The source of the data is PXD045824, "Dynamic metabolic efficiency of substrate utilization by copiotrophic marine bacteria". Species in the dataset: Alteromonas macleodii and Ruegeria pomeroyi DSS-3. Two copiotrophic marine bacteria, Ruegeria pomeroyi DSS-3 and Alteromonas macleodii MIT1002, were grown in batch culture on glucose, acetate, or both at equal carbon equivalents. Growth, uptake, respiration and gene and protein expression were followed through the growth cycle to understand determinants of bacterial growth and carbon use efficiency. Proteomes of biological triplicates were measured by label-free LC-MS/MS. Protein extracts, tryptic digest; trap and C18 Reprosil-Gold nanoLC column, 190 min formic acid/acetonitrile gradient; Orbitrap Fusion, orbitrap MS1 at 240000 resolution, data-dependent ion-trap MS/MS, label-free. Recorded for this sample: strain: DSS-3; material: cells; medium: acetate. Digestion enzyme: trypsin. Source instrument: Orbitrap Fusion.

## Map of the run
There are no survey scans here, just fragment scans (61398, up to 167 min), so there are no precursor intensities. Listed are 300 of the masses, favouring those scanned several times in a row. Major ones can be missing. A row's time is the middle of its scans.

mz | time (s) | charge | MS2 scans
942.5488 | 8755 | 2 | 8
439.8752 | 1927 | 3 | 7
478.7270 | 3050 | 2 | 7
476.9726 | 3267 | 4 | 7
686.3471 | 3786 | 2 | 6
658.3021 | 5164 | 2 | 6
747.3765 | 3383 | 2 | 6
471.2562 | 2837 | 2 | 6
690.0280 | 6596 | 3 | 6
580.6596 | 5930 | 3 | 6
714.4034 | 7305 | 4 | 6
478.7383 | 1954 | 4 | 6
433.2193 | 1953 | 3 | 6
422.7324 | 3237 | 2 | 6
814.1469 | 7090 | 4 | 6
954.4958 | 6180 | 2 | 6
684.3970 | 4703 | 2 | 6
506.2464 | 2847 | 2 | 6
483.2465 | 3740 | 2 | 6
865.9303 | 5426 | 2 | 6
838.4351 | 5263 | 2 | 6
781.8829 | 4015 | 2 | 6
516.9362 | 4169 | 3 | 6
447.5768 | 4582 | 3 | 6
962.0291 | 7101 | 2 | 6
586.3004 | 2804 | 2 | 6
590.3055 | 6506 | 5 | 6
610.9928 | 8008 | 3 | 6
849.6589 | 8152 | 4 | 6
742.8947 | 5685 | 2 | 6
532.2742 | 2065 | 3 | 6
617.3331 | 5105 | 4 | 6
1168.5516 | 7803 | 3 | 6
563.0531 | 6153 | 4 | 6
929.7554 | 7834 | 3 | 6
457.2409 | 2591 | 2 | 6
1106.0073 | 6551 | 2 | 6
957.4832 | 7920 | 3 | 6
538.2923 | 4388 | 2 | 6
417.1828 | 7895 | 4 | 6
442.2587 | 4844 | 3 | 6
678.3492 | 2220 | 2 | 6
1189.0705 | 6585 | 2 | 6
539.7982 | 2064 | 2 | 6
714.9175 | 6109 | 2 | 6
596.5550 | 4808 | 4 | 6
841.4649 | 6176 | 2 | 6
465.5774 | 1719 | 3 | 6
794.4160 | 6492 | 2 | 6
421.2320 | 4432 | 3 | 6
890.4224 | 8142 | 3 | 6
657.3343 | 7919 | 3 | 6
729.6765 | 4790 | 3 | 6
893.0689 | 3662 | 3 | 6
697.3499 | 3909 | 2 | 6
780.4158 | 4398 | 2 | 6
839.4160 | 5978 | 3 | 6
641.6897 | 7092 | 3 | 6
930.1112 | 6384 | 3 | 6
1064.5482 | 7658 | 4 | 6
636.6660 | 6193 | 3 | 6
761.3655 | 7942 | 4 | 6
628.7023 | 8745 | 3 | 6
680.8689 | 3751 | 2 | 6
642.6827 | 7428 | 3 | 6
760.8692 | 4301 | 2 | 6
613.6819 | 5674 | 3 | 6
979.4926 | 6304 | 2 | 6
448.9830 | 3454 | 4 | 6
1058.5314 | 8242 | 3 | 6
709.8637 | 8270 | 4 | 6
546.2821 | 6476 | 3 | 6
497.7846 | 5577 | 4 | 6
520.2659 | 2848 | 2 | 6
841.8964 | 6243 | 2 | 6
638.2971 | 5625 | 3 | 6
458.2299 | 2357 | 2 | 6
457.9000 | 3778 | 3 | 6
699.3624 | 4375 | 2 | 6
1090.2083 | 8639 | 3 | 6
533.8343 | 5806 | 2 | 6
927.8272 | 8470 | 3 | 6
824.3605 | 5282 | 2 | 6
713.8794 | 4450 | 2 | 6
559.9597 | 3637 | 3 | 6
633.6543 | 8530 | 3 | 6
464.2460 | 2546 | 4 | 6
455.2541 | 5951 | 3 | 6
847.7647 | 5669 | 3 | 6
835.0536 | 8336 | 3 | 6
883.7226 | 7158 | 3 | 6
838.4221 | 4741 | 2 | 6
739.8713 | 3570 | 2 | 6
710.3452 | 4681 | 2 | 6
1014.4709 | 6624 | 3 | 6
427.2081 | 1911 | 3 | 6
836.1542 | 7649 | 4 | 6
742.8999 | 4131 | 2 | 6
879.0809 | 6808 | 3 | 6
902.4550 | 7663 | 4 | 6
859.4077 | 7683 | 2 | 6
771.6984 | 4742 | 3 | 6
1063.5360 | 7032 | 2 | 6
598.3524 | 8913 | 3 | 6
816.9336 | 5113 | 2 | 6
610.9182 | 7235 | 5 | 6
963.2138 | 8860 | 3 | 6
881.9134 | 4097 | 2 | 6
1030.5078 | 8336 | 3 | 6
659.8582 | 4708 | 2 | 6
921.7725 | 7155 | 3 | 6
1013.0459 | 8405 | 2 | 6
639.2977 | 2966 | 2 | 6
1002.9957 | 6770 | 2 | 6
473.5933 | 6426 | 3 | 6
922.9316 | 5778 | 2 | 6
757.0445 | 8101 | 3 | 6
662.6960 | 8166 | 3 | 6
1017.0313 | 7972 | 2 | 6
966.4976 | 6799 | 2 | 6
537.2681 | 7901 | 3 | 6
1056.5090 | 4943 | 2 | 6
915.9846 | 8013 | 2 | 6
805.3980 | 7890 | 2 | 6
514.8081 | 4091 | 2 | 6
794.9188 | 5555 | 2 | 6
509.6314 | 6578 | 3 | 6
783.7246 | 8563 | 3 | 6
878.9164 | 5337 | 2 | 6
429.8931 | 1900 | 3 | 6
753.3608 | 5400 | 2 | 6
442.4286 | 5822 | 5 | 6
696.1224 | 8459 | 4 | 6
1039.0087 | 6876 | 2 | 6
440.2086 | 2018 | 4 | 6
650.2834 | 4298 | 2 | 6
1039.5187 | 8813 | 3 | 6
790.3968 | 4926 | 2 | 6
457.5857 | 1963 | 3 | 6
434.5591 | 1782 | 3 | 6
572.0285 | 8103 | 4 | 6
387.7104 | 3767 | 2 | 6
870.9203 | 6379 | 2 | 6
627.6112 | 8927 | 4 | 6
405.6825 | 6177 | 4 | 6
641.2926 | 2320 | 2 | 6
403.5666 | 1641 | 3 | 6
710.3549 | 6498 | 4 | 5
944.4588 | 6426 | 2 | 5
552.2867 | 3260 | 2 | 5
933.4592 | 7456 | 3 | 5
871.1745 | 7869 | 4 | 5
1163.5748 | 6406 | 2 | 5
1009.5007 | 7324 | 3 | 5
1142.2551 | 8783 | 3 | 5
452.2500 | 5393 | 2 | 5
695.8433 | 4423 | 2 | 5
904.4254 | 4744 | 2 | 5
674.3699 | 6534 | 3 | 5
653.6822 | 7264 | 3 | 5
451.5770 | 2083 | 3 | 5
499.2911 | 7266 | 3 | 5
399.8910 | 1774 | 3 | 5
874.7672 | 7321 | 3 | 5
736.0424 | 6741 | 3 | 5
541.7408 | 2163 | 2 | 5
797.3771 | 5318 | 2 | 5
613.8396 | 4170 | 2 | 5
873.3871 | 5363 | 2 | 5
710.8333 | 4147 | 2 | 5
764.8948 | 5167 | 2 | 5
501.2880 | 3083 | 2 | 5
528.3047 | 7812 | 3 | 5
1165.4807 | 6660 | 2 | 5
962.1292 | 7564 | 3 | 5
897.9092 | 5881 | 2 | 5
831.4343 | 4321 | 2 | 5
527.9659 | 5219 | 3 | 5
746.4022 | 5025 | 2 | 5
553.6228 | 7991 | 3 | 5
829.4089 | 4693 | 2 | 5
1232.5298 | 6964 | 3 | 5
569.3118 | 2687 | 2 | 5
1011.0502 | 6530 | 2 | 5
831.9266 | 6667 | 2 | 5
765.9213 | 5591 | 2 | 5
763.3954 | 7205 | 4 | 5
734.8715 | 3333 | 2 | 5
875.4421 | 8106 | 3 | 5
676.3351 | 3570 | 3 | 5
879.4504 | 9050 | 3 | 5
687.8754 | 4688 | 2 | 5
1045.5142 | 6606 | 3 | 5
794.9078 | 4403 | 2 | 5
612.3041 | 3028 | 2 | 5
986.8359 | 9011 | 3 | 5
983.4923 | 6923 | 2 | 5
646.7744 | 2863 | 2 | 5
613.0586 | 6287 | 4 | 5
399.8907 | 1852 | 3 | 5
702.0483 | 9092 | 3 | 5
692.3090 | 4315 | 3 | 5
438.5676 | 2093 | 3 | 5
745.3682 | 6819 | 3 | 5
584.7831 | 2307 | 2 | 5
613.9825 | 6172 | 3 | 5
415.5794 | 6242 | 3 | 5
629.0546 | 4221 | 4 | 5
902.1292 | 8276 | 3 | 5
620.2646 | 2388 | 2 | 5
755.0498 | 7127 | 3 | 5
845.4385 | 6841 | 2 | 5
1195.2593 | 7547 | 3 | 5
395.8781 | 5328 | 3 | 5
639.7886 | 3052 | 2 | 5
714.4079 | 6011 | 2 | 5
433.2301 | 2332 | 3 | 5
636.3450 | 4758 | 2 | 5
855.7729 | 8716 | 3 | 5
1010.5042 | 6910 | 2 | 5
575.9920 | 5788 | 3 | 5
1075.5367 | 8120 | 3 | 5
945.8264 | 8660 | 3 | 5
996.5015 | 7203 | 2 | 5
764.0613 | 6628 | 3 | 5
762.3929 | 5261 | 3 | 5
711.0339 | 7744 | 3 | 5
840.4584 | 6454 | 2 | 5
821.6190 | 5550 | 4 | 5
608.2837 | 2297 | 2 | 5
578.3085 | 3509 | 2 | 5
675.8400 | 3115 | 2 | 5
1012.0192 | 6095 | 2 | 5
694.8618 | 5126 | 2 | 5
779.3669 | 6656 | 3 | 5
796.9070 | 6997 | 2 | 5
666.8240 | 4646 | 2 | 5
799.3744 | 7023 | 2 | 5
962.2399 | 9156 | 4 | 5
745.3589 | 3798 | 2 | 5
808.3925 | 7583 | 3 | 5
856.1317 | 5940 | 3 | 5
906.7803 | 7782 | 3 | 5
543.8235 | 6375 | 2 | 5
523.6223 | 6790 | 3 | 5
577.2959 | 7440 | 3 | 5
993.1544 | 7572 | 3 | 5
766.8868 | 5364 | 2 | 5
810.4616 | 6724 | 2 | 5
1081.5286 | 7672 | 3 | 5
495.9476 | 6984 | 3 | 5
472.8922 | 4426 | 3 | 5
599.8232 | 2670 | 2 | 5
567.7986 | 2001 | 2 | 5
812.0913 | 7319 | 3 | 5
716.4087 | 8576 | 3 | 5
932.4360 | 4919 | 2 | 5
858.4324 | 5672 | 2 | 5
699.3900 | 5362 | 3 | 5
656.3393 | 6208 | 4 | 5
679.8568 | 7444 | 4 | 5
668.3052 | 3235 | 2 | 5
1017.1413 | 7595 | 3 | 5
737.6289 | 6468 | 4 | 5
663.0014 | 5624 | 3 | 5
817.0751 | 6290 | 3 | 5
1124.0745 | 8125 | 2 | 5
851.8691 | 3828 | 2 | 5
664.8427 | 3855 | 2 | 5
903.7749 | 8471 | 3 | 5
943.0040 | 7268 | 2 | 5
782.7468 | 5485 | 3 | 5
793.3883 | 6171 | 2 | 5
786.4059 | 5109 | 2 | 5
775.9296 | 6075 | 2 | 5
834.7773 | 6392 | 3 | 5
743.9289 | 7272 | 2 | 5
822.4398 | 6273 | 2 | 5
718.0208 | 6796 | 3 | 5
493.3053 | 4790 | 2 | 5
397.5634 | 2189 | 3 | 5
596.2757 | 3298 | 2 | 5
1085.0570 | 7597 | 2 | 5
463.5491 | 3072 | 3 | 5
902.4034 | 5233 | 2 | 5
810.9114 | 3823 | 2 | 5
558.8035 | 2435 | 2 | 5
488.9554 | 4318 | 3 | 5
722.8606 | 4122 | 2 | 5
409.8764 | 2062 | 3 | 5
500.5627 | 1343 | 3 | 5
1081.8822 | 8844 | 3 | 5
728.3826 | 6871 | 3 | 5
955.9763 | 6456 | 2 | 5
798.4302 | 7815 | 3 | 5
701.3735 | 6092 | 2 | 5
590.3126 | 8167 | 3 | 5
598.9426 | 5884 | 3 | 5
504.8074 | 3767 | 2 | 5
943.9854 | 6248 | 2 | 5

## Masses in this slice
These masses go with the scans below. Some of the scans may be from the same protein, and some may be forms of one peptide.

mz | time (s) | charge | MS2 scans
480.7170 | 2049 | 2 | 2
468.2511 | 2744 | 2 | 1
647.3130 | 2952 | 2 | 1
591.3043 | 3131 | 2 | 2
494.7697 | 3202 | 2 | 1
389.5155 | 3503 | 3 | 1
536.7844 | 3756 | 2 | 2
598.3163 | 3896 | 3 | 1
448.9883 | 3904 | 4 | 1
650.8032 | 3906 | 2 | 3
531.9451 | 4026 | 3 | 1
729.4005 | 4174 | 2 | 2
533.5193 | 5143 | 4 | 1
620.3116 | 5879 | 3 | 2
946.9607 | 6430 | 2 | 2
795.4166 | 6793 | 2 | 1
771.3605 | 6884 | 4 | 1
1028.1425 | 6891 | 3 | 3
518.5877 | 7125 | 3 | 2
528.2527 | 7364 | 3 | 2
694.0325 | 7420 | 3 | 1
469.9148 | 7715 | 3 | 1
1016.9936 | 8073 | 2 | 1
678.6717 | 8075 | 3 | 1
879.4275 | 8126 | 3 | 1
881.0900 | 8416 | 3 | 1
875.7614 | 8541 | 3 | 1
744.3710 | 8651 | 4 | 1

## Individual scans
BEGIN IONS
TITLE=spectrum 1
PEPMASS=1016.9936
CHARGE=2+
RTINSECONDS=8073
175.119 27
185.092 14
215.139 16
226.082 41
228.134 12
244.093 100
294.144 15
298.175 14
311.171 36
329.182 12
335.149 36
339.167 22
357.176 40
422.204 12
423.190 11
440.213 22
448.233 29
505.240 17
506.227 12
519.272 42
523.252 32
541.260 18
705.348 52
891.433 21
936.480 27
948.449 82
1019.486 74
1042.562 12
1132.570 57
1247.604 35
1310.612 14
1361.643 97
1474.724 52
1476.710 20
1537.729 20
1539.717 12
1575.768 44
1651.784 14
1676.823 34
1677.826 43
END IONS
Shortlist:
#1 ENITTLNDLAGWWALC[Carbamidomethyl]R (prob. 99%)
Fragment matches: y(1) (175.119), internal-IT (215.139), b(2)-H2O (226.082), internal-NI (228.134), b(2) (244.093), a(3) (329.182), y(2) (335.149), b(3)-H2O (339.167), b(3) (357.176), b(4)-H2O (440.213), y(3) (448.233), y(4) (519.272), b(5)-H2O (541.260), y(5) (705.348), y(6) (891.433), y(7) (948.449), y(8) (1019.486), y(9) (1132.570), y(10) (1247.604), y(11) (1361.643), y(12) (1474.724), y(13) (1575.768), y(14) (1676.823), y(14) iso1 (1677.826)

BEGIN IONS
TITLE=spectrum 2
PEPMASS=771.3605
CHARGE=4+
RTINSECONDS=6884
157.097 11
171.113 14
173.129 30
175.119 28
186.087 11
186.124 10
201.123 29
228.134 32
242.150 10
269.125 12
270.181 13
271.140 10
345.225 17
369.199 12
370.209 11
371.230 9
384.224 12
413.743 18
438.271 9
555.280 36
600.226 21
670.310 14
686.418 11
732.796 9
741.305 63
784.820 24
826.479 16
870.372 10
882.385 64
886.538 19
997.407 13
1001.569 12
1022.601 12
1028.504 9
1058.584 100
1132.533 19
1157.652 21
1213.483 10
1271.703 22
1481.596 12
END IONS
Shortlist:
#1 TVLGLGC[Carbamidomethyl]STAGDVLGLSPGNSEDPDDWGHR (prob. 90%)
Fragment matches: internal-LG (171.113), a(2) (173.129), y(1) (175.119), b(2) (201.123), internal-GLG (228.134), internal-PGN (269.125), y(3) (369.199), b(4) (371.230), y(4) (555.280), internal-PGNSED (600.226), y(5) (670.310), y(13)-NH3++ (732.796), y(13)++ (741.305), y(14)++ (784.820), y(7) (882.385), y(8) (997.407), b(12) (1132.533), y(10) (1213.483), y(13) (1481.596)
Probable co-eluting peptide: GVINVGDSIEIVGIR (2+, m/z 770.94): b(2) (157.097), b(3) (270.181), y(3) (345.225), b(4) (384.224), y(6) (686.418), y(8) (886.538), y(9) (1001.569), y(10) (1058.584), y(11) (1157.652), y(12) (1271.703)

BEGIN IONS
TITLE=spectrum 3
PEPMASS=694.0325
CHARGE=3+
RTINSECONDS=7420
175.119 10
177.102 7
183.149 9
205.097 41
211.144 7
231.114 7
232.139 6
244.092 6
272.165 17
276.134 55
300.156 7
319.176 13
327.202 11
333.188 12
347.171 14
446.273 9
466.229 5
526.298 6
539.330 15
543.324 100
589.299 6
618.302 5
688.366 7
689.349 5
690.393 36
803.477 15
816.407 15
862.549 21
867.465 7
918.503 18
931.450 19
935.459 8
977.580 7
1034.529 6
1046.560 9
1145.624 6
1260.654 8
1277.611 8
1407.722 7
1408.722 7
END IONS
Shortlist:
#1 FGAAPTKFDVQDLFPLTGR (prob. 99%)
Fragment matches: y(1) (175.119), a(2) (177.102), internal-PL-CO (183.149), b(2) (205.097), internal-PL (211.144), y(2) (232.139), internal-QD (244.092), y(5)++ (272.165), b(3) (276.134), a(4) (319.176), internal-PTK (327.202), y(3) (333.188), b(4) (347.171), y(4) (446.273), y(5)-NH3 (526.298), y(5) (543.324), internal-PTKFD (589.299), internal-PTKFDV (688.366), y(6) (690.393), y(7) (803.477), y(15)++ (867.465), y(8) (918.503), b(9) (935.459), b(10) (1034.529), y(9) (1046.560), y(10) (1145.624), y(11) (1260.654), b(12) (1277.611), y(12) (1407.722), y(12) iso1 (1408.722)

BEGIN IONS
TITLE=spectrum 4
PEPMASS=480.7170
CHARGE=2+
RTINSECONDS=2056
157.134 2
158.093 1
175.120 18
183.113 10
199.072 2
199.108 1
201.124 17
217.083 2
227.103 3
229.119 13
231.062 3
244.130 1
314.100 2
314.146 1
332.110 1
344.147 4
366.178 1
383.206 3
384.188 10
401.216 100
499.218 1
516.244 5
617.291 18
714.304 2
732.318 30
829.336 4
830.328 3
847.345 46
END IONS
Shortlist:
#1 IDDTDPER (prob. 99%)
Fragment matches: y(1)-NH3 (158.093), y(1) (175.120), internal-DT-H2O (199.072), internal-PE-CO (199.108), a(2) (201.124), internal-DT (217.083), internal-PE (227.103), b(2) (229.119), internal-DD (231.062), internal-DDT-H2O (314.100), internal-DDT (332.110), b(3) (344.147), y(3)-H2O (383.206), y(3)-NH3 (384.188), y(3) (401.216), y(4)-NH3 (499.218), y(4) (516.244), y(5) (617.291), y(6)-H2O (714.304), y(6) (732.318), y(7)-H2O (829.336), y(7) (847.345)

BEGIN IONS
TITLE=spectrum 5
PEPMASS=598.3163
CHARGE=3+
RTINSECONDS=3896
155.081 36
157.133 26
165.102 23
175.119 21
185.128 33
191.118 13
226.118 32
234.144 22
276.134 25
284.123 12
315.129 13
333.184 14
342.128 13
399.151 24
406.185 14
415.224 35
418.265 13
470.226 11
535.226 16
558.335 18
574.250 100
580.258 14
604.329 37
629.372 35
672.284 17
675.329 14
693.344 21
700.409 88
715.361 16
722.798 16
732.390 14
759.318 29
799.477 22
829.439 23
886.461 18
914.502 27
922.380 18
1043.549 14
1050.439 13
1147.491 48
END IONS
Shortlist:
#1 FAHHSLLTGPQGEALSK (prob. 99%)
Fragment matches: a(2) (191.118), y(2) (234.144), internal-QGE (315.129), y(8)++ (415.224), y(4) (418.265), b(5) (580.258), y(6) (604.329), b(6)-H2O (675.329), b(6) (693.344), y(7)-NH3 (715.361), y(7) (732.390), y(8) (829.439), y(9) (886.461), b(10)-H2O (1043.549)
Probable co-eluting peptide: IAFQGEPGAYSHEAC[Carbamidomethyl]R (3+, m/z 598.27): y(1) (175.119), b(2) (185.128), y(3) (406.185), y(4) (535.226), y(5) (672.284), y(6) (759.318), y(7) (922.380), y(9) (1050.439), y(10) (1147.491)

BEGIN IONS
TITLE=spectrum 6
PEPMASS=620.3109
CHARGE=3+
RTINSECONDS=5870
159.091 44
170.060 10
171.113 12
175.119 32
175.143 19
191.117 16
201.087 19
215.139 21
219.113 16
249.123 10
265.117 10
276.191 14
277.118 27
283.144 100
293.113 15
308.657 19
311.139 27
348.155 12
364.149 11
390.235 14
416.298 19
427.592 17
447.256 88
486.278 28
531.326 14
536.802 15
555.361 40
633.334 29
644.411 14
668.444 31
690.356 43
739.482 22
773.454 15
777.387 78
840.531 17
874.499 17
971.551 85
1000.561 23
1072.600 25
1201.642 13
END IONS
Shortlist:
#1 FYEAFETPTELDLKR (prob. 99%)
Fragment matches: y(1) (175.119), a(2) (283.144), b(2) (311.139), internal-EAF (348.155), internal-YEA (364.149), y(3) (416.298), y(8)++ (486.278), y(4) (531.326), y(9)++ (536.802), y(5) (644.411), y(6) (773.454), y(7) (874.499), y(8) (971.551), y(9) (1072.600), y(10) (1201.642)

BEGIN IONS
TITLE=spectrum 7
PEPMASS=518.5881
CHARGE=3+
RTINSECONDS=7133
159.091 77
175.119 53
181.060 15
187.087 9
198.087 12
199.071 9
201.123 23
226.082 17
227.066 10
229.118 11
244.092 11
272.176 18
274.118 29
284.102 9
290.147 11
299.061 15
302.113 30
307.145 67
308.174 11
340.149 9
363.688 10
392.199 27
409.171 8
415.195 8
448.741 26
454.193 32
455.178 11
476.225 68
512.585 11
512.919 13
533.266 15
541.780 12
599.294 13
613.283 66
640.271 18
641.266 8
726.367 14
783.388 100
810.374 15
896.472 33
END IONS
Shortlist:
#1 QDLDWLGLHWDR (prob. 99%)
Fragment matches: immonium W (159.091), y(1) (175.119), internal-DL-CO (201.123), b(2)-H2O (226.082), b(2)-NH3 (227.066), internal-DL (229.118), b(2) (244.092), internal-DW-CO (274.118), y(2) (290.147), internal-DW (302.113), y(4)++ (307.145), internal-GLH (308.174), b(3)-NH3 (340.149), y(5)++ (363.688), y(6)++ (392.199), internal-LDW (415.195), y(7)++ (448.741), b(4)-H2O (454.193), b(4)-NH3 (455.178), y(3) (476.225), parent-H2O+++ (512.585), parent-H2O+++ iso1 (512.919), y(8)-NH3++ (533.266), y(8)++ (541.780), y(9)++ (599.294), y(4) (613.283), b(5)-H2O (640.271), y(5) (726.367), y(6) (783.388), b(7)-H2O (810.374), y(7) (896.472)

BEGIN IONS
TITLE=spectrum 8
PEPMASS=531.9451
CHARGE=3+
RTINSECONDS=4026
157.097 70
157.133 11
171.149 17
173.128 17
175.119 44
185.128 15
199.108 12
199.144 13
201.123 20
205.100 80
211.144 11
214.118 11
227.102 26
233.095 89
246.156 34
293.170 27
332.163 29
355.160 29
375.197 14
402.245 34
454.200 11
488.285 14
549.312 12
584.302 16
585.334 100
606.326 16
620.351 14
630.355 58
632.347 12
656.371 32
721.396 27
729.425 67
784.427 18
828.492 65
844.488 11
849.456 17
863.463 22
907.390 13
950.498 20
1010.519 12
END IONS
Shortlist:
#1 AAIEAGAPEQAPLEAR (prob. 99%)
Fragment matches: y(1) (175.119), y(2) (246.156), y(5)++ (293.170), internal-PEQ (355.160), y(3) (375.197), y(4) (488.285), b(7) (584.302), y(5) (585.334), y(6) (656.371), y(7) (784.427), y(9) (1010.519)
Probable co-eluting peptide: TMVVVEGVAR (2+, m/z 530.80): b(2) (233.095), b(3) (332.163), y(4) (402.245), y(6) (630.355), y(7) (729.425), y(8) (828.492)

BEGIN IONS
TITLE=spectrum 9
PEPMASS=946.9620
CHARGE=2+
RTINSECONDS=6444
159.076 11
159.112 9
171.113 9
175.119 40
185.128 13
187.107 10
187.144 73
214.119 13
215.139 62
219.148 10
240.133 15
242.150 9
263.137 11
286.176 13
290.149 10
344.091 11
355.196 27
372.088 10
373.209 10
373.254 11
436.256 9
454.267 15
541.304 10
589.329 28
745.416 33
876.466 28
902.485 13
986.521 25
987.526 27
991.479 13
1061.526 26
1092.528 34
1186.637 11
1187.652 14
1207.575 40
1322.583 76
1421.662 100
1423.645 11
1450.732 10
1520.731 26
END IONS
Shortlist:
#1 TLASVVDDTDMGVTDVVR (prob. 99%)
Fragment matches: internal-AS (159.076), internal-SV-CO (159.112), y(1) (175.119), internal-LA (185.128), internal-SV (187.107), a(2) (187.144), b(2) (215.139), b(3) (286.176), b(4)-H2O (355.196), b(4) (373.209), y(3) (373.254), b(5)-H2O (454.267), y(5) (589.329), y(7) (745.416), y(8) (876.466), y(9) (991.479), y(10) (1092.528), y(11) (1207.575), y(12) (1322.583), y(13) (1421.662), y(14) (1520.731)

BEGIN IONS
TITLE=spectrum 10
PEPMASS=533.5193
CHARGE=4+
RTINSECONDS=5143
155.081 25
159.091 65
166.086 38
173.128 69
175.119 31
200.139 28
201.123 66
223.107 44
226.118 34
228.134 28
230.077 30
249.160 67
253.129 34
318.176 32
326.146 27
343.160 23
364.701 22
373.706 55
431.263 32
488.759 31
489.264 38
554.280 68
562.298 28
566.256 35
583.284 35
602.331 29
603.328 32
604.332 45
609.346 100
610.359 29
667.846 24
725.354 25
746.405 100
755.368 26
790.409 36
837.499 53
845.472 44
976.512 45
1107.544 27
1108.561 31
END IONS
Shortlist:
#1 VTGPGGNVDNIMMVHSLRPH (prob. 99%)
Fragment matches: internal-GP (155.081), a(2) (173.128), internal-NI-CO (200.139), b(2) (201.123), internal-NI (228.134), internal-DN (230.077), y(2) (253.129), internal-PGGN (326.146), internal-DNI (343.160), y(6)-H2O++ (364.701), y(6)++ (373.706), y(8)++ (488.759), y(8)++ iso1 (489.264), y(9)++ (554.280), b(7)-NH3 (566.256), b(7) (583.284), y(5) (609.346), y(11)++ (667.846), y(12)++ (725.354), y(6) (746.405), y(7) (845.472), y(8) (976.512), y(9) (1107.544)

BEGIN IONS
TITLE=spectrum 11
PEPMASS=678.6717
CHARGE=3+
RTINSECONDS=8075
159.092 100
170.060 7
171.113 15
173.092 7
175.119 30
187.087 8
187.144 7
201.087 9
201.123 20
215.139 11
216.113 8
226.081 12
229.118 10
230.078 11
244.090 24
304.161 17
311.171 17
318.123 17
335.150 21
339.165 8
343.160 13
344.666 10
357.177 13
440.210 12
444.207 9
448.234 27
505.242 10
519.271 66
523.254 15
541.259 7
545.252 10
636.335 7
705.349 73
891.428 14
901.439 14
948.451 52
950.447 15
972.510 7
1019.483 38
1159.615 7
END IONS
Shortlist:
#1 ENITTLNDLAGWWALC[Carbamidomethyl]R picked at isotope +1 (prob. 99%)
Fragment matches: immonium W (159.092), y(1) (175.119), internal-IT-CO (187.144), internal-DL-CO (201.123), internal-IT (215.139), b(2)-H2O (226.081), internal-DL (229.118), internal-ND (230.078), b(2) (244.090), y(2)-NH3 (318.123), y(2) (335.150), b(3)-H2O (339.165), internal-LND (343.160), y(5)-NH3++ (344.666), b(3) (357.177), b(4)-H2O (440.210), internal-TLND (444.207), y(3) (448.234), y(4) (519.271), b(5)-H2O (541.259), y(5) (705.349), y(6) (891.428), y(7) (948.451), y(8) (1019.483)

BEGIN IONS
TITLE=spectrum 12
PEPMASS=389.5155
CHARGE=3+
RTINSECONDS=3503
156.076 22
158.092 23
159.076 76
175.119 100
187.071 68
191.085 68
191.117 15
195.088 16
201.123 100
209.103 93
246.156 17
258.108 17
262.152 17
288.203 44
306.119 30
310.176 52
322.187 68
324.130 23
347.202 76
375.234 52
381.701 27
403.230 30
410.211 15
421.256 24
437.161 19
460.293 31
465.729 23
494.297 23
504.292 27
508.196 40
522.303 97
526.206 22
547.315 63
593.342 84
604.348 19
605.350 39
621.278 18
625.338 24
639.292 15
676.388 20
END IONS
Shortlist:
#1 SMEGHMALYK (prob. 90%)
Fragment matches: a(2) (191.085), y(2) (310.176), y(6)++ (381.701), y(7)++ (410.211), y(8)-H2O++ (465.729), y(4) (494.297), y(5) (625.338)

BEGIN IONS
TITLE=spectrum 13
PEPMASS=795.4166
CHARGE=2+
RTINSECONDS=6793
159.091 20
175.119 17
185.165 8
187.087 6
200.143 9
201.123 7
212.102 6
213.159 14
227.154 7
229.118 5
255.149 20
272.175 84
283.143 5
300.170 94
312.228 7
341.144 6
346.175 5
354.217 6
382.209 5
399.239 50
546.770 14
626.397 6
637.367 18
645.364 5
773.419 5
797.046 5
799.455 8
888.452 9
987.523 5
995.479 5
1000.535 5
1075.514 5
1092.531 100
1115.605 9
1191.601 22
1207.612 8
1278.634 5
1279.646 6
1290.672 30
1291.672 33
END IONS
Shortlist:
#1 WIVVPNEDFITTR (prob. 99%)
Fragment matches: immonium W (159.091), y(1) (175.119), internal-IV-CO (185.165), internal-PN (212.102), internal-IV (213.159), a(2) (272.175), b(2) (300.170), internal-IVV (312.228), internal-PNE (341.144), b(3) (399.239), y(9)++ (546.770), y(5) (637.367), y(8) (995.479), y(9)-NH3 (1075.514), y(9) (1092.531), y(10) (1191.601), y(11) (1290.672), y(11) iso1 (1291.672)

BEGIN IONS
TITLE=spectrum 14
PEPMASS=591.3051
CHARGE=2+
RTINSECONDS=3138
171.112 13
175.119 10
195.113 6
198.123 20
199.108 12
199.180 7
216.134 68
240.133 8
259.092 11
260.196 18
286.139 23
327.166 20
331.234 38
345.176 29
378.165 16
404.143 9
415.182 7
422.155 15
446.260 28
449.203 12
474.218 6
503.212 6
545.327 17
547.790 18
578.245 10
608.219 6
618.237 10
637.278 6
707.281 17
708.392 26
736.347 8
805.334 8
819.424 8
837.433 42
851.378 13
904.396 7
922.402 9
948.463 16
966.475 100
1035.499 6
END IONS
Shortlist:
#1 SKEEYVDAIK (prob. 99%)
Fragment matches: b(2)-H2O (198.123), b(2)-NH3 (199.108), b(2) (216.134), internal-EE (259.092), y(2) (260.196), internal-VDA (286.139), b(3)-H2O (327.166), y(3) (331.234), b(3) (345.176), internal-YVD (378.165), internal-EEY-H2O (404.143), internal-EEY (422.155), y(4) (446.260), internal-YVDA (449.203), b(4) (474.218), y(5) (545.327), y(9)++ (547.790), b(5) (637.278), y(6) (708.392), b(6) (736.347), y(7)-H2O (819.424), y(7) (837.433), b(7) (851.378), b(8)-H2O (904.396), y(8)-H2O (948.463), y(8) (966.475), b(9) (1035.499)

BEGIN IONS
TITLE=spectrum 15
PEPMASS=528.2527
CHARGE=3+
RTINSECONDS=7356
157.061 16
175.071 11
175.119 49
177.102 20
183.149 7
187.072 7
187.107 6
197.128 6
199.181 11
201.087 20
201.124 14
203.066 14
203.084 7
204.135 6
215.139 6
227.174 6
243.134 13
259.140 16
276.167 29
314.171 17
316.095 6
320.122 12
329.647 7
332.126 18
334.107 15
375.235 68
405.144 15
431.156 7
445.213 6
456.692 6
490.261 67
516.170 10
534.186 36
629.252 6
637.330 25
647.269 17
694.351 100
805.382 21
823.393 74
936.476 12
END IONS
Shortlist:
#1 SDMAELIEGFDVTR (prob. 99%)
Fragment matches: a(2) (175.071), y(1) (175.119), internal-EG (187.072), internal-LI-CO (199.181), internal-AE (201.087), internal-VT (201.124), b(2) (203.066), internal-MA (203.084), internal-EL-CO (215.139), internal-LI (227.174), internal-EL (243.134), y(2)-NH3 (259.140), y(2) (276.167), internal-AEL (314.171), b(3)-H2O (316.095), internal-GFD (320.122), internal-MAE (332.126), b(3) (334.107), y(3) (375.235), b(4) (405.144), internal-MAEL (445.213), y(4) (490.261), b(5)-H2O (516.170), b(5) (534.186), y(5) (637.330), b(6) (647.269), y(6) (694.351), y(7)-H2O (805.382), y(7) (823.393), y(8) (936.476)

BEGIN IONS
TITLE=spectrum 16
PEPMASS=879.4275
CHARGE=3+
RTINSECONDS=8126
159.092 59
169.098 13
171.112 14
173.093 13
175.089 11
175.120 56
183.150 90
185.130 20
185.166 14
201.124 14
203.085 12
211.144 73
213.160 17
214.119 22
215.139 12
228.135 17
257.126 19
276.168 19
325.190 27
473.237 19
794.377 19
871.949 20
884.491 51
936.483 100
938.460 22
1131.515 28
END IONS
Relative to scan 15, the neutral mass is about 1053.52 Da heavier. The peaks in common include that scan's y(1), y(2) and y(8).
Shortlist:
#1 LGSSDPVELRSDMAELIEGFDVTR (prob. 90%)
Fragment matches: b(2) (171.112), y(1) (175.120), y(2) (276.168), y(4)-NH3 (473.237), b(15)++ (794.377), y(8) (936.483)

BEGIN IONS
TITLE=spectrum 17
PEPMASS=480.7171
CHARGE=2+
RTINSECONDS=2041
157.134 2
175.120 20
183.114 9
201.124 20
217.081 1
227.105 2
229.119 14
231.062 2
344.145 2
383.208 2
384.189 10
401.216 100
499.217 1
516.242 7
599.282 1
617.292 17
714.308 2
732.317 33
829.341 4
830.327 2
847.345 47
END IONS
Same precursor as scan 4 and at about the same time. The peaks in common include that scan's b(2), b(3), y(1), y(3), y(4), y(5), y(6) and y(7).
Shortlist:
#1 IDDTDPER (prob. 99%)
Fragment matches: y(1) (175.120), a(2) (201.124), internal-DT (217.081), internal-PE (227.105), b(2) (229.119), internal-DD (231.062), b(3) (344.145), y(3)-H2O (383.208), y(3)-NH3 (384.189), y(3) (401.216), y(4)-NH3 (499.217), y(4) (516.242), y(5)-H2O (599.282), y(5) (617.292), y(6)-H2O (714.308), y(6) (732.317), y(7)-H2O (829.341), y(7) (847.345)

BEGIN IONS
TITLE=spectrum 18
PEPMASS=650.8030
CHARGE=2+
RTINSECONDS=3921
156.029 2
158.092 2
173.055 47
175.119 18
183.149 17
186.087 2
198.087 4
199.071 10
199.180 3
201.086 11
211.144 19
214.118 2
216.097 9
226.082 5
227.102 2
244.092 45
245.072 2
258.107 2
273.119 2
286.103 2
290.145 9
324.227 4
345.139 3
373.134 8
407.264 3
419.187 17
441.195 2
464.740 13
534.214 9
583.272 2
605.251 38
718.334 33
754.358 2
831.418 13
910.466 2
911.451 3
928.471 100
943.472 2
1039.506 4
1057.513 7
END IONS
Shortlist:
#1 DGAEPLIADEDR (prob. 99%)
Fragment matches: y(1)-NH3 (158.092), b(2) (173.055), y(1) (175.119), internal-PL-CO (183.149), internal-AE (201.086), internal-PL (211.144), a(3) (216.097), b(3)-H2O (226.082), internal-EP (227.102), b(3) (244.092), internal-GAE (258.107), y(2)-NH3 (273.119), y(2) (290.145), internal-PLI (324.227), a(4) (345.139), b(4) (373.134), y(3) (419.187), y(8)++ (464.740), y(4) (534.214), b(6) (583.272), y(5) (605.251), y(6) (718.334), y(7) (831.418), y(8)-H2O (910.466), y(8)-NH3 (911.451), y(8) (928.471), y(9)-H2O (1039.506), y(9) (1057.513)

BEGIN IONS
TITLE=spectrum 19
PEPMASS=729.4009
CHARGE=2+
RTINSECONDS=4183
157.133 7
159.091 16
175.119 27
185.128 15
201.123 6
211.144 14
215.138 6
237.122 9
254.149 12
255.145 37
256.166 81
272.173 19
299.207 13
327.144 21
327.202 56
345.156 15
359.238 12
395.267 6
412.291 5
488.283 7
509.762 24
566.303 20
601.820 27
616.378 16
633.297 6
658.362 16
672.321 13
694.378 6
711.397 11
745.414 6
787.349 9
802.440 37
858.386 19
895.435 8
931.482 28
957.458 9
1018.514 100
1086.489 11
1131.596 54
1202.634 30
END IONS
Shortlist:
#1 AALALSEGEKEALR (prob. 99%)
Fragment matches: internal-AL-CO (157.133), y(1) (175.119), internal-AL (185.128), internal-LS (201.123), b(3) (256.166), a(4) (299.207), b(4) (327.202), y(3) (359.238), y(4) (488.283), y(9)++ (509.762), y(10)++ (566.303), y(11)++ (601.820), y(5) (616.378), y(12)++ (658.362), y(6) (745.414), y(7) (802.440), y(8) (931.482), y(9) (1018.514), y(10) (1131.596), y(11) (1202.634)

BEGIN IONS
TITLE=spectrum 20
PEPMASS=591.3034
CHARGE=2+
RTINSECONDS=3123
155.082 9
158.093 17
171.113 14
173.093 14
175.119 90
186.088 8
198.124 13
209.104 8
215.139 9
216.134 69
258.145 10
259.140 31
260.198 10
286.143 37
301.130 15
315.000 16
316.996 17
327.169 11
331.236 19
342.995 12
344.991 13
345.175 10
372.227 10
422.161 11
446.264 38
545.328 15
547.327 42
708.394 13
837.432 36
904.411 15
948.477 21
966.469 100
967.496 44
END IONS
Same precursor as scan 14 and at about the same time. Shared peaks include scan 14's b(3), y(2), y(3), y(4), y(5), y(6), y(7) and y(8).
Shortlist:
#1 SKEEYVDAIK (prob. 99%)
Fragment matches: b(2)-H2O (198.124), b(2) (216.134), internal-KE (258.145), y(2) (260.198), b(3)-H2O (327.169), y(3) (331.236), b(3) (345.175), y(4) (446.264), y(5) (545.328), y(6) (708.394), y(7) (837.432), b(8)-H2O (904.411), y(8)-H2O (948.477), y(8) (966.469)

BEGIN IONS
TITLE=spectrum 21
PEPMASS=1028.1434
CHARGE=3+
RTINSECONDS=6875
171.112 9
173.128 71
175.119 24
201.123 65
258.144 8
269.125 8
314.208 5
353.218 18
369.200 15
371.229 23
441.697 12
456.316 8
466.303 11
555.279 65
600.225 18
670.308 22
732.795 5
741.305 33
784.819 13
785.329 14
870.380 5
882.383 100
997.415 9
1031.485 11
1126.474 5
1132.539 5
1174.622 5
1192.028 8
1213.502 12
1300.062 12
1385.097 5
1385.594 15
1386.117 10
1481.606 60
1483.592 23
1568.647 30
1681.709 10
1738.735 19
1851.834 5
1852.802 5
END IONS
Same neutral mass as scan 2, at another charge and at about the same time. The peaks in common include scan 2's y(4), y(5), y(7), y(8), y(10), y(13), y(13)++ and y(14)++.
Shortlist:
#1 TVLGLGC[Carbamidomethyl]STAGDVLGLSPGNSEDPDDWGHR (prob. 99%)
Fragment matches: internal-LG (171.112), a(2) (173.128), y(1) (175.119), b(2) (201.123), internal-GLS (258.144), internal-PGN (269.125), b(3) (314.208), b(4)-H2O (353.218), y(3) (369.200), b(4) (371.229), y(7)++ (441.697), b(5)-H2O (466.303), y(4) (555.279), internal-PGNSED (600.225), y(5) (670.308), y(13)-NH3++ (732.795), y(13)++ (741.305), y(14)++ (784.819), y(6) (785.329), y(7) (882.383), y(8) (997.415), y(9) (1126.474), b(12) (1132.539), y(10) (1213.502), y(25)++ (1300.062), y(27)++ (1385.097), y(27)++ iso1 (1385.594), y(13) (1481.606), y(14) (1568.647), y(15) (1681.709), y(16) (1738.735), y(17) (1851.834)

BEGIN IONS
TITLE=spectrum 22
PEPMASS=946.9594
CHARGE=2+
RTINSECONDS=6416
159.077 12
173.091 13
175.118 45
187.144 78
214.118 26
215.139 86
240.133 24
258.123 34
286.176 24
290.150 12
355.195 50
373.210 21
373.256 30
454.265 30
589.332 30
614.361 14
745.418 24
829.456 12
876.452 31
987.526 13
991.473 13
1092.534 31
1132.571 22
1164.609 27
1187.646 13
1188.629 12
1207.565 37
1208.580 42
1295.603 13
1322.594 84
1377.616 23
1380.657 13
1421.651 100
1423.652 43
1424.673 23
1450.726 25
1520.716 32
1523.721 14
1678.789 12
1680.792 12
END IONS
Same precursor as scan 9 and at about the same time. Shared peaks include that scan's y(7), y(8), y(9), y(10), y(11), y(12), y(13) and y(14).
Shortlist:
#1 TLASVVDDTDMGVTDVVR (prob. 90%)
Fragment matches: internal-AS (159.077), y(1) (175.118), a(2) (187.144), b(2) (215.139), b(3) (286.176), b(4)-H2O (355.195), b(4) (373.210), y(3) (373.256), b(5)-H2O (454.265), y(5) (589.332), y(7) (745.418), y(8) (876.452), y(9) (991.473), y(10) (1092.534), y(11) (1207.565), y(12) (1322.594), y(13) (1421.651), y(14) (1520.716), y(16) (1678.789)

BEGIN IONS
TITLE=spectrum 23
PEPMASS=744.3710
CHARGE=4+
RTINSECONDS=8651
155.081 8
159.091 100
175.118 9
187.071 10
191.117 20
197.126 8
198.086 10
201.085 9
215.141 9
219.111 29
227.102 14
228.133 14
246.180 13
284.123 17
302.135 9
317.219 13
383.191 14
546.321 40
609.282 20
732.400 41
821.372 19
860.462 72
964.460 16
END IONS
Shortlist:
#1 AFVTEAMALLPEGPLDADSWGAWTQAVK (prob. 90%)
Fragment matches: internal-GP (155.081), immonium W (159.091), internal-EG (187.071), a(2) (191.117), internal-EA (201.085), b(2) (219.111), internal-PE (227.102), y(2) (246.180), internal-PEG (284.123), internal-TEA (302.135), y(3) (317.219), internal-GPLD (383.191), y(5) (546.321), internal-PEGPLD (609.282), y(6) (732.400), b(8) (821.372), y(8) (860.462), y(18)++ (964.460)

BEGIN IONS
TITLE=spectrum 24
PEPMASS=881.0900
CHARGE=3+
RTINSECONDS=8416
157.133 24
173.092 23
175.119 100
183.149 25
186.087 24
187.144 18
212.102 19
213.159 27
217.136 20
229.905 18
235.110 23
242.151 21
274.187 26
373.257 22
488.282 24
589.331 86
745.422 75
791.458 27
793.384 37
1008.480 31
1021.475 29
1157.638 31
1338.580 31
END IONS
Relative to scan 9, the neutral mass is about 748.34 Da heavier. Recurring here: scan 9's y(1), y(3), y(5) and y(7).
Shortlist:
#1 GDGQVLYTLASVVDDTDM[Oxidation]GVTDVVR (prob. 90%)
Fragment matches: y(1) (175.119), internal-GQ (186.087), internal-VL (213.159), y(2) (274.187), y(3) (373.257), y(4) (488.282), y(5) (589.331), y(7) (745.422), y(12) (1338.580)

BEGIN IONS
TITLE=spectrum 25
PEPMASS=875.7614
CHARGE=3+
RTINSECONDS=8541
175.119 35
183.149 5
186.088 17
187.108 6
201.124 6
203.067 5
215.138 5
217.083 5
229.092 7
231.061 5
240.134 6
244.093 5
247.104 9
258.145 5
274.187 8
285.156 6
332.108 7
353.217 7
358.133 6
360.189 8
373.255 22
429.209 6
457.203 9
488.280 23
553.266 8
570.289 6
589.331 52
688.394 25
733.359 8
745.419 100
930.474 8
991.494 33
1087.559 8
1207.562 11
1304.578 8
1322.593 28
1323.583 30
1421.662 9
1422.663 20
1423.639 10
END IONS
Against scan 24, this peptide measures about 15.99 Da lighter. The peaks in common include that scan's y(1), y(2), y(3), y(4), y(5) and y(7). Moved by the same mass: scan 24's y(12) to 1322.593.
Shortlist:
#1 GDGQVLYTLASVVDDTDMGVTDVVR (prob. 99%)
Fragment matches: y(1) (175.119), internal-GQ (186.088), internal-SV (187.108), internal-VT (201.124), internal-DD-CO (203.067), internal-TL (215.138), internal-DT (217.083), internal-DD (231.061), internal-ASV-H2O (240.134), internal-ASV (258.145), y(2) (274.187), internal-GQV (285.156), internal-DDT (332.108), b(4) (358.133), y(3) (373.255), a(5) (429.209), b(5) (457.203), y(4) (488.280), b(6)-NH3 (553.266), b(6) (570.289), y(5) (589.331), y(6) (688.394), b(7) (733.359), y(7) (745.419), y(9) (991.494), y(11) (1207.562), y(12)-H2O (1304.578), y(12) (1322.593), y(13) (1421.662)

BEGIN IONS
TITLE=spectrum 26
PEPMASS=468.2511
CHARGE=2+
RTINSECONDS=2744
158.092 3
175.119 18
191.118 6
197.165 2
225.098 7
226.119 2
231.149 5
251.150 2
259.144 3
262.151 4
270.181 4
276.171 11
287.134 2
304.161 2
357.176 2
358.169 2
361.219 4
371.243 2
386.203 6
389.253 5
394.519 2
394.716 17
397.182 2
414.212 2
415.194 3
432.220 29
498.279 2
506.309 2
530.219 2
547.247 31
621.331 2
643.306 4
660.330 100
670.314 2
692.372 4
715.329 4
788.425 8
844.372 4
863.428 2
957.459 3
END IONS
Shortlist:
#1 FKLDQER (prob. 99%)
Fragment matches: y(1)-NH3 (158.092), y(1) (175.119), b(2)-NH3 (259.144), b(2) (276.171), y(2)-NH3 (287.134), y(2) (304.161), internal-LDQ (357.176), b(3)-H2O (371.243), y(6)-NH3++ (386.203), b(3) (389.253), y(6)++ (394.716), y(3)-H2O (414.212), y(3)-NH3 (415.194), y(3) (432.220), y(4)-NH3 (530.219), y(4) (547.247), y(5)-NH3 (643.306), y(5) (660.330), y(6) (788.425)
Probable co-eluting peptide: AFSHLEGC[Carbamidomethyl]HVSR (3+, m/z 467.22): y(2) (262.151), y(3) (361.219), y(4) (498.279), y(6) (715.329), y(7) (844.372), y(8) (957.459)

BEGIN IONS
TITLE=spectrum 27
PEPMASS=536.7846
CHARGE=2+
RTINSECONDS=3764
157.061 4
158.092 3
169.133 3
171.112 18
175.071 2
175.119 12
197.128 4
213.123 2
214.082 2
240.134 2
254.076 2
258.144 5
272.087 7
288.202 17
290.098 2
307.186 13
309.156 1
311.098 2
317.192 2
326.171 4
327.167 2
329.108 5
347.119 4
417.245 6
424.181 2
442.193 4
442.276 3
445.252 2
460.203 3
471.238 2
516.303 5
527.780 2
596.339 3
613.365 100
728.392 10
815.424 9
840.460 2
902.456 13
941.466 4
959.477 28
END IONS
Shortlist:
#1 LGSSDPVELR (prob. 99%)
Fragment matches: internal-SS-H2O (157.061), y(1)-NH3 (158.092), internal-PV-CO (169.133), b(2) (171.112), internal-SS (175.071), y(1) (175.119), internal-PV (197.128), b(3)-H2O (240.134), b(3) (258.144), internal-SSD-H2O (272.087), y(2) (288.202), internal-SSD (290.098), y(5)++ (307.186), internal-PVE (326.171), b(4)-H2O (327.167), internal-GSSD (347.119), y(3) (417.245), b(5)-H2O (442.193), b(5) (460.203), y(9)-H2O++ (471.238), parent-H2O++ (527.780), y(5)-NH3 (596.339), y(5) (613.365), y(6) (728.392), y(7) (815.424), y(8) (902.456), y(9)-H2O (941.466), y(9) (959.477)

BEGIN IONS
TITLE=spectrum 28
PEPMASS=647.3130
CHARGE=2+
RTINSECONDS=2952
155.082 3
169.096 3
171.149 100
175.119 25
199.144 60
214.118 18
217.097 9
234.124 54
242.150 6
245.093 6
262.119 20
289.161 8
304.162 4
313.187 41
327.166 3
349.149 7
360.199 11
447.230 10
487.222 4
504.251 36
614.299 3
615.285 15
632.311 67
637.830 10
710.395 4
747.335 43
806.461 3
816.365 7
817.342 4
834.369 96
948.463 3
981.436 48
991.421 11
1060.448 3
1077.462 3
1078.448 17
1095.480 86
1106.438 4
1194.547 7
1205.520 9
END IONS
Shortlist:
#1 VVNFSDQGSANR (prob. 99%)
Fragment matches: a(2) (171.149), y(1) (175.119), b(2) (199.144), internal-VN (214.118), internal-NF-CO (234.124), internal-NF (262.119), y(2) (289.161), b(3) (313.187), internal-NFS (349.149), y(3) (360.199), y(4) (447.230), y(5)-NH3 (487.222), y(5) (504.251), y(6)-H2O (614.299), y(6)-NH3 (615.285), y(6) (632.311), y(7) (747.335), y(8)-H2O (816.365), y(8)-NH3 (817.342), y(8) (834.369), y(9) (981.436), y(10)-H2O (1077.462), y(10)-NH3 (1078.448), y(10) (1095.480), y(11) (1194.547)

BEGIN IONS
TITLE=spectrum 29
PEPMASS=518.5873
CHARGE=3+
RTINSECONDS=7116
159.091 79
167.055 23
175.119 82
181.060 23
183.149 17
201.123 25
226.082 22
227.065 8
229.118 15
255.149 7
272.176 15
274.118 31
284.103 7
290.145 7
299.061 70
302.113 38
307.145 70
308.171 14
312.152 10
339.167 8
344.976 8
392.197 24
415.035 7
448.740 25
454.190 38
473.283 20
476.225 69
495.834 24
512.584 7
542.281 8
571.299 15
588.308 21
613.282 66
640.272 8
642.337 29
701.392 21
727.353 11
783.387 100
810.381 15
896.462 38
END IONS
Same precursor as scan 7 and at about the same time. Shared peaks include scan 7's y(1), y(2), y(3), y(4), y(4)++, y(6), y(6)++ and y(7)++.
Shortlist:
#1 QDLDWLGLHWDR (prob. 99%)
Fragment matches: immonium W (159.091), y(1) (175.119), internal-DL-CO (201.123), b(2)-H2O (226.082), b(2)-NH3 (227.065), internal-DL (229.118), internal-DW-CO (274.118), y(2) (290.145), internal-DW (302.113), y(4)++ (307.145), internal-GLH (308.171), b(3)-H2O (339.167), y(6)++ (392.197), y(7)++ (448.740), b(4)-H2O (454.190), y(3) (476.225), parent-H2O+++ (512.584), y(4) (613.282), b(5)-H2O (640.272), y(6) (783.387), b(7)-H2O (810.381)

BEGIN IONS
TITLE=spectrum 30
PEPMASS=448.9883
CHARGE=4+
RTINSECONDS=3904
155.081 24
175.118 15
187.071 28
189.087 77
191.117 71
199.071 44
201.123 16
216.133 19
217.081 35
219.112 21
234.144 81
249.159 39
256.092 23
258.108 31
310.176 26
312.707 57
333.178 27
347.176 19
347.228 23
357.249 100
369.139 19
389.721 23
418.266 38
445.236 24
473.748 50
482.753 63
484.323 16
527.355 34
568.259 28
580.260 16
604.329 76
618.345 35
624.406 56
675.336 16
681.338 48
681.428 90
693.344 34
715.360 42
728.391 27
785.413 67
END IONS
The same neutral mass as scan 5, in a different charge state and at about the same time. Recurring here: that scan's b(5), b(6), y(2), y(4) and y(6).
Shortlist:
#1 FAHHSLLTGPQGEALSK (prob. 99%)
Fragment matches: a(2) (191.117), y(4)-NH3++ (201.123), y(2)-H2O (216.133), b(2) (219.112), y(2) (234.144), internal-GEA (258.108), b(6)++ (347.176), y(3) (347.228), y(4) (418.266), b(8)-H2O++ (445.236), b(9)-H2O++ (473.748), b(9)++ (482.753), b(5) (580.260), y(6) (604.329), b(6)-H2O (675.336), b(6) (693.344), y(7)-NH3 (715.360)

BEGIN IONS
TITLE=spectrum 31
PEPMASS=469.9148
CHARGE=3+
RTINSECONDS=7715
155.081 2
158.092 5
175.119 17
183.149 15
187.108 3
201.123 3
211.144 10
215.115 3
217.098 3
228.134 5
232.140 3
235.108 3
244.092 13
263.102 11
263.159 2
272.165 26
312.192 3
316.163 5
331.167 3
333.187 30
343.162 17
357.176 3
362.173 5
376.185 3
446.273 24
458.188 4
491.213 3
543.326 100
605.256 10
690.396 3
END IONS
Compared with scan 3, this peptide measures about 672.35 Da lighter. Shared peaks include scan 3's y(1), y(2), y(3), y(4), y(5), y(5)++ and y(6). Shifted by that mass: that scan's b(9) to 263.102 (b(2) here), b(10) to 362.173 (b(3) here), b(12) to 605.256 (b(5) here).
Shortlist:
#1 FDVQDLFPLTGR (prob. 99%)
Fragment matches: y(1)-NH3 (158.092), y(1) (175.119), internal-PL-CO (183.149), internal-PL (211.144), y(2)-NH3 (215.115), internal-VQ (228.134), y(2) (232.140), a(2) (235.108), internal-QD (244.092), b(2) (263.102), y(5)-H2O++ (263.159), y(5)++ (272.165), internal-PLT (312.192), y(3)-NH3 (316.163), y(3) (333.187), internal-DVQ (343.162), internal-QDL (357.176), b(3) (362.173), internal-DLF (376.185), y(4) (446.273), internal-DVQD (458.188), y(5) (543.326), b(5) (605.256), y(6) (690.396)

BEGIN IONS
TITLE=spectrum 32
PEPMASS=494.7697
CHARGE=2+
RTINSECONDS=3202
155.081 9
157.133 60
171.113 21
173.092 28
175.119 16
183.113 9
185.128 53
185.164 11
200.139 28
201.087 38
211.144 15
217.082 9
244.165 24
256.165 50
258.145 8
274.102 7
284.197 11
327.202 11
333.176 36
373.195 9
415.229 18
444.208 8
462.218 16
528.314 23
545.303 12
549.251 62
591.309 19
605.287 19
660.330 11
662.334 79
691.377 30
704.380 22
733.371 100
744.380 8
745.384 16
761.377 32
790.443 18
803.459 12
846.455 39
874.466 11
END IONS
Relative to scan 19, the neutral mass is about 469.26 Da lighter. The peaks in common include scan 19's b(3) and b(4). Shifted by that mass: that scan's y(7) to 333.176 (y(3) here), y(8) to 462.218 (y(4) here), y(9) to 549.251 (y(5) here), y(10) to 662.334 (y(6) here), y(11) to 733.371 (y(7) here).
Shortlist:
#1 AALALSEGEK (prob. 99%)
Fragment matches: internal-AL-CO (157.133), internal-AL (185.128), internal-SE (217.082), b(3) (256.165), y(2)-H2O (258.145), internal-SEG (274.102), b(4) (327.202), y(3) (333.176), y(4)-H2O (444.208), y(4) (462.218), y(5) (549.251), y(6) (662.334), y(7) (733.371), y(8) (846.455)
Probable co-eluting peptide: NLTDEQLR (2+, m/z 494.76): y(1) (175.119), y(4) (545.303), y(5) (660.330), y(6) (761.377), y(7) (874.466)

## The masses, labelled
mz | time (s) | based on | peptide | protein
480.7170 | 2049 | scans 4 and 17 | IDDTDPER | gltX1
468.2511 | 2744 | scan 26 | FKLDQER | gltX1
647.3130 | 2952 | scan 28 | VVNFSDQGSANR | Mechanosensitive ion channel family protein (Q5LMX5)
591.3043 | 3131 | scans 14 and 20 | SKEEYVDAIK | gltX1
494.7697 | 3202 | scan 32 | AALALSEGEK | gltX1
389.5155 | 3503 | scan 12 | SMEGHMALYK | Alkylhydroperoxidase AhpD family core domain protein (Q5LU05)
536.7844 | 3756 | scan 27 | LGSSDPVELR | gltX1
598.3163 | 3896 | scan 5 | FAHHSLLTGPQGEALSK | gltX1
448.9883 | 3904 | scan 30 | FAHHSLLTGPQGEALSK | gltX1
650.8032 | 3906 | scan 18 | DGAEPLIADEDR | gltX1
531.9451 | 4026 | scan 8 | AAIEAGAPEQAPLEAR | Alkylhydroperoxidase AhpD family core domain protein (Q5LU05)
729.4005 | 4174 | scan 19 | AALALSEGEKEALR | gltX1
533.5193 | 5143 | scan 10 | VTGPGGNVDNIMMVHSLRPH | Alkylhydroperoxidase AhpD family core domain protein (Q5LU05)
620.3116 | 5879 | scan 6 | FYEAFETPTELDLKR | gltX1
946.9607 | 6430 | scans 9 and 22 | TLASVVDDTDMGVTDVVR | gltX1
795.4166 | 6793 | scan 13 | WIVVPNEDFITTR | Mechanosensitive ion channel family protein (Q5LMX5)
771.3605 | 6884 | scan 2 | TVLGLGC[Carbamidomethyl]STAGDVLGLSPGNSEDPDDWGHR | Alkylhydroperoxidase AhpD family core domain protein (Q5LU05)
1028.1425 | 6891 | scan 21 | TVLGLGC[Carbamidomethyl]STAGDVLGLSPGNSEDPDDWGHR | Alkylhydroperoxidase AhpD family core domain protein (Q5LU05)
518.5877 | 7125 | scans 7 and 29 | QDLDWLGLHWDR | gltX1
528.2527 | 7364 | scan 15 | SDMAELIEGFDVTR | gltX1
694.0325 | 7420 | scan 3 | FGAAPTKFDVQDLFPLTGR | gltX1
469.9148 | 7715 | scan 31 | FDVQDLFPLTGR | gltX1
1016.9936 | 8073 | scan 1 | ENITTLNDLAGWWALC[Carbamidomethyl]R | gltX1
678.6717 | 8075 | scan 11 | ENITTLNDLAGWWALC[Carbamidomethyl]R picked at isotope +1 | gltX1
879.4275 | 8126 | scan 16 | LGSSDPVELRSDMAELIEGFDVTR | gltX1
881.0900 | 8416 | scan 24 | GDGQVLYTLASVVDDTDM[Oxidation]GVTDVVR | gltX1
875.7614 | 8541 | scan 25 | GDGQVLYTLASVVDDTDMGVTDVVR | gltX1
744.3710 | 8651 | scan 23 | AFVTEAMALLPEGPLDADSWGAWTQAVK | gltX1

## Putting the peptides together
- Scans 1, 3, 4, 5, 6, 7, 9, 11, 14, 15, 16, 17, 18, 19, 20, 22, 23, 24, 25, 26, 27, 29, 30, 31 and 32: 18 peptides of Glutamate--tRNA ligase 1 (gltX1, Q5LWB2). These scans cover residues 42-71, 95-109, 124-137, 147-153, 179-203, 228-244, 271-313 and 346-402 of its 443 residues.
- Scans 2, 8, 10, 12 and 21: 4 peptides of Alkylhydroperoxidase AhpD family core domain protein (SPO1255, Q5LU05). These scans cover residues 45-74, 128-143 and 195-224 of its 224 residues.
- Scans 13 and 28: 2 peptides of Mechanosensitive ion channel family protein (SPO3437, Q5LMX5). These scans cover residues 325-349 of its 453 residues.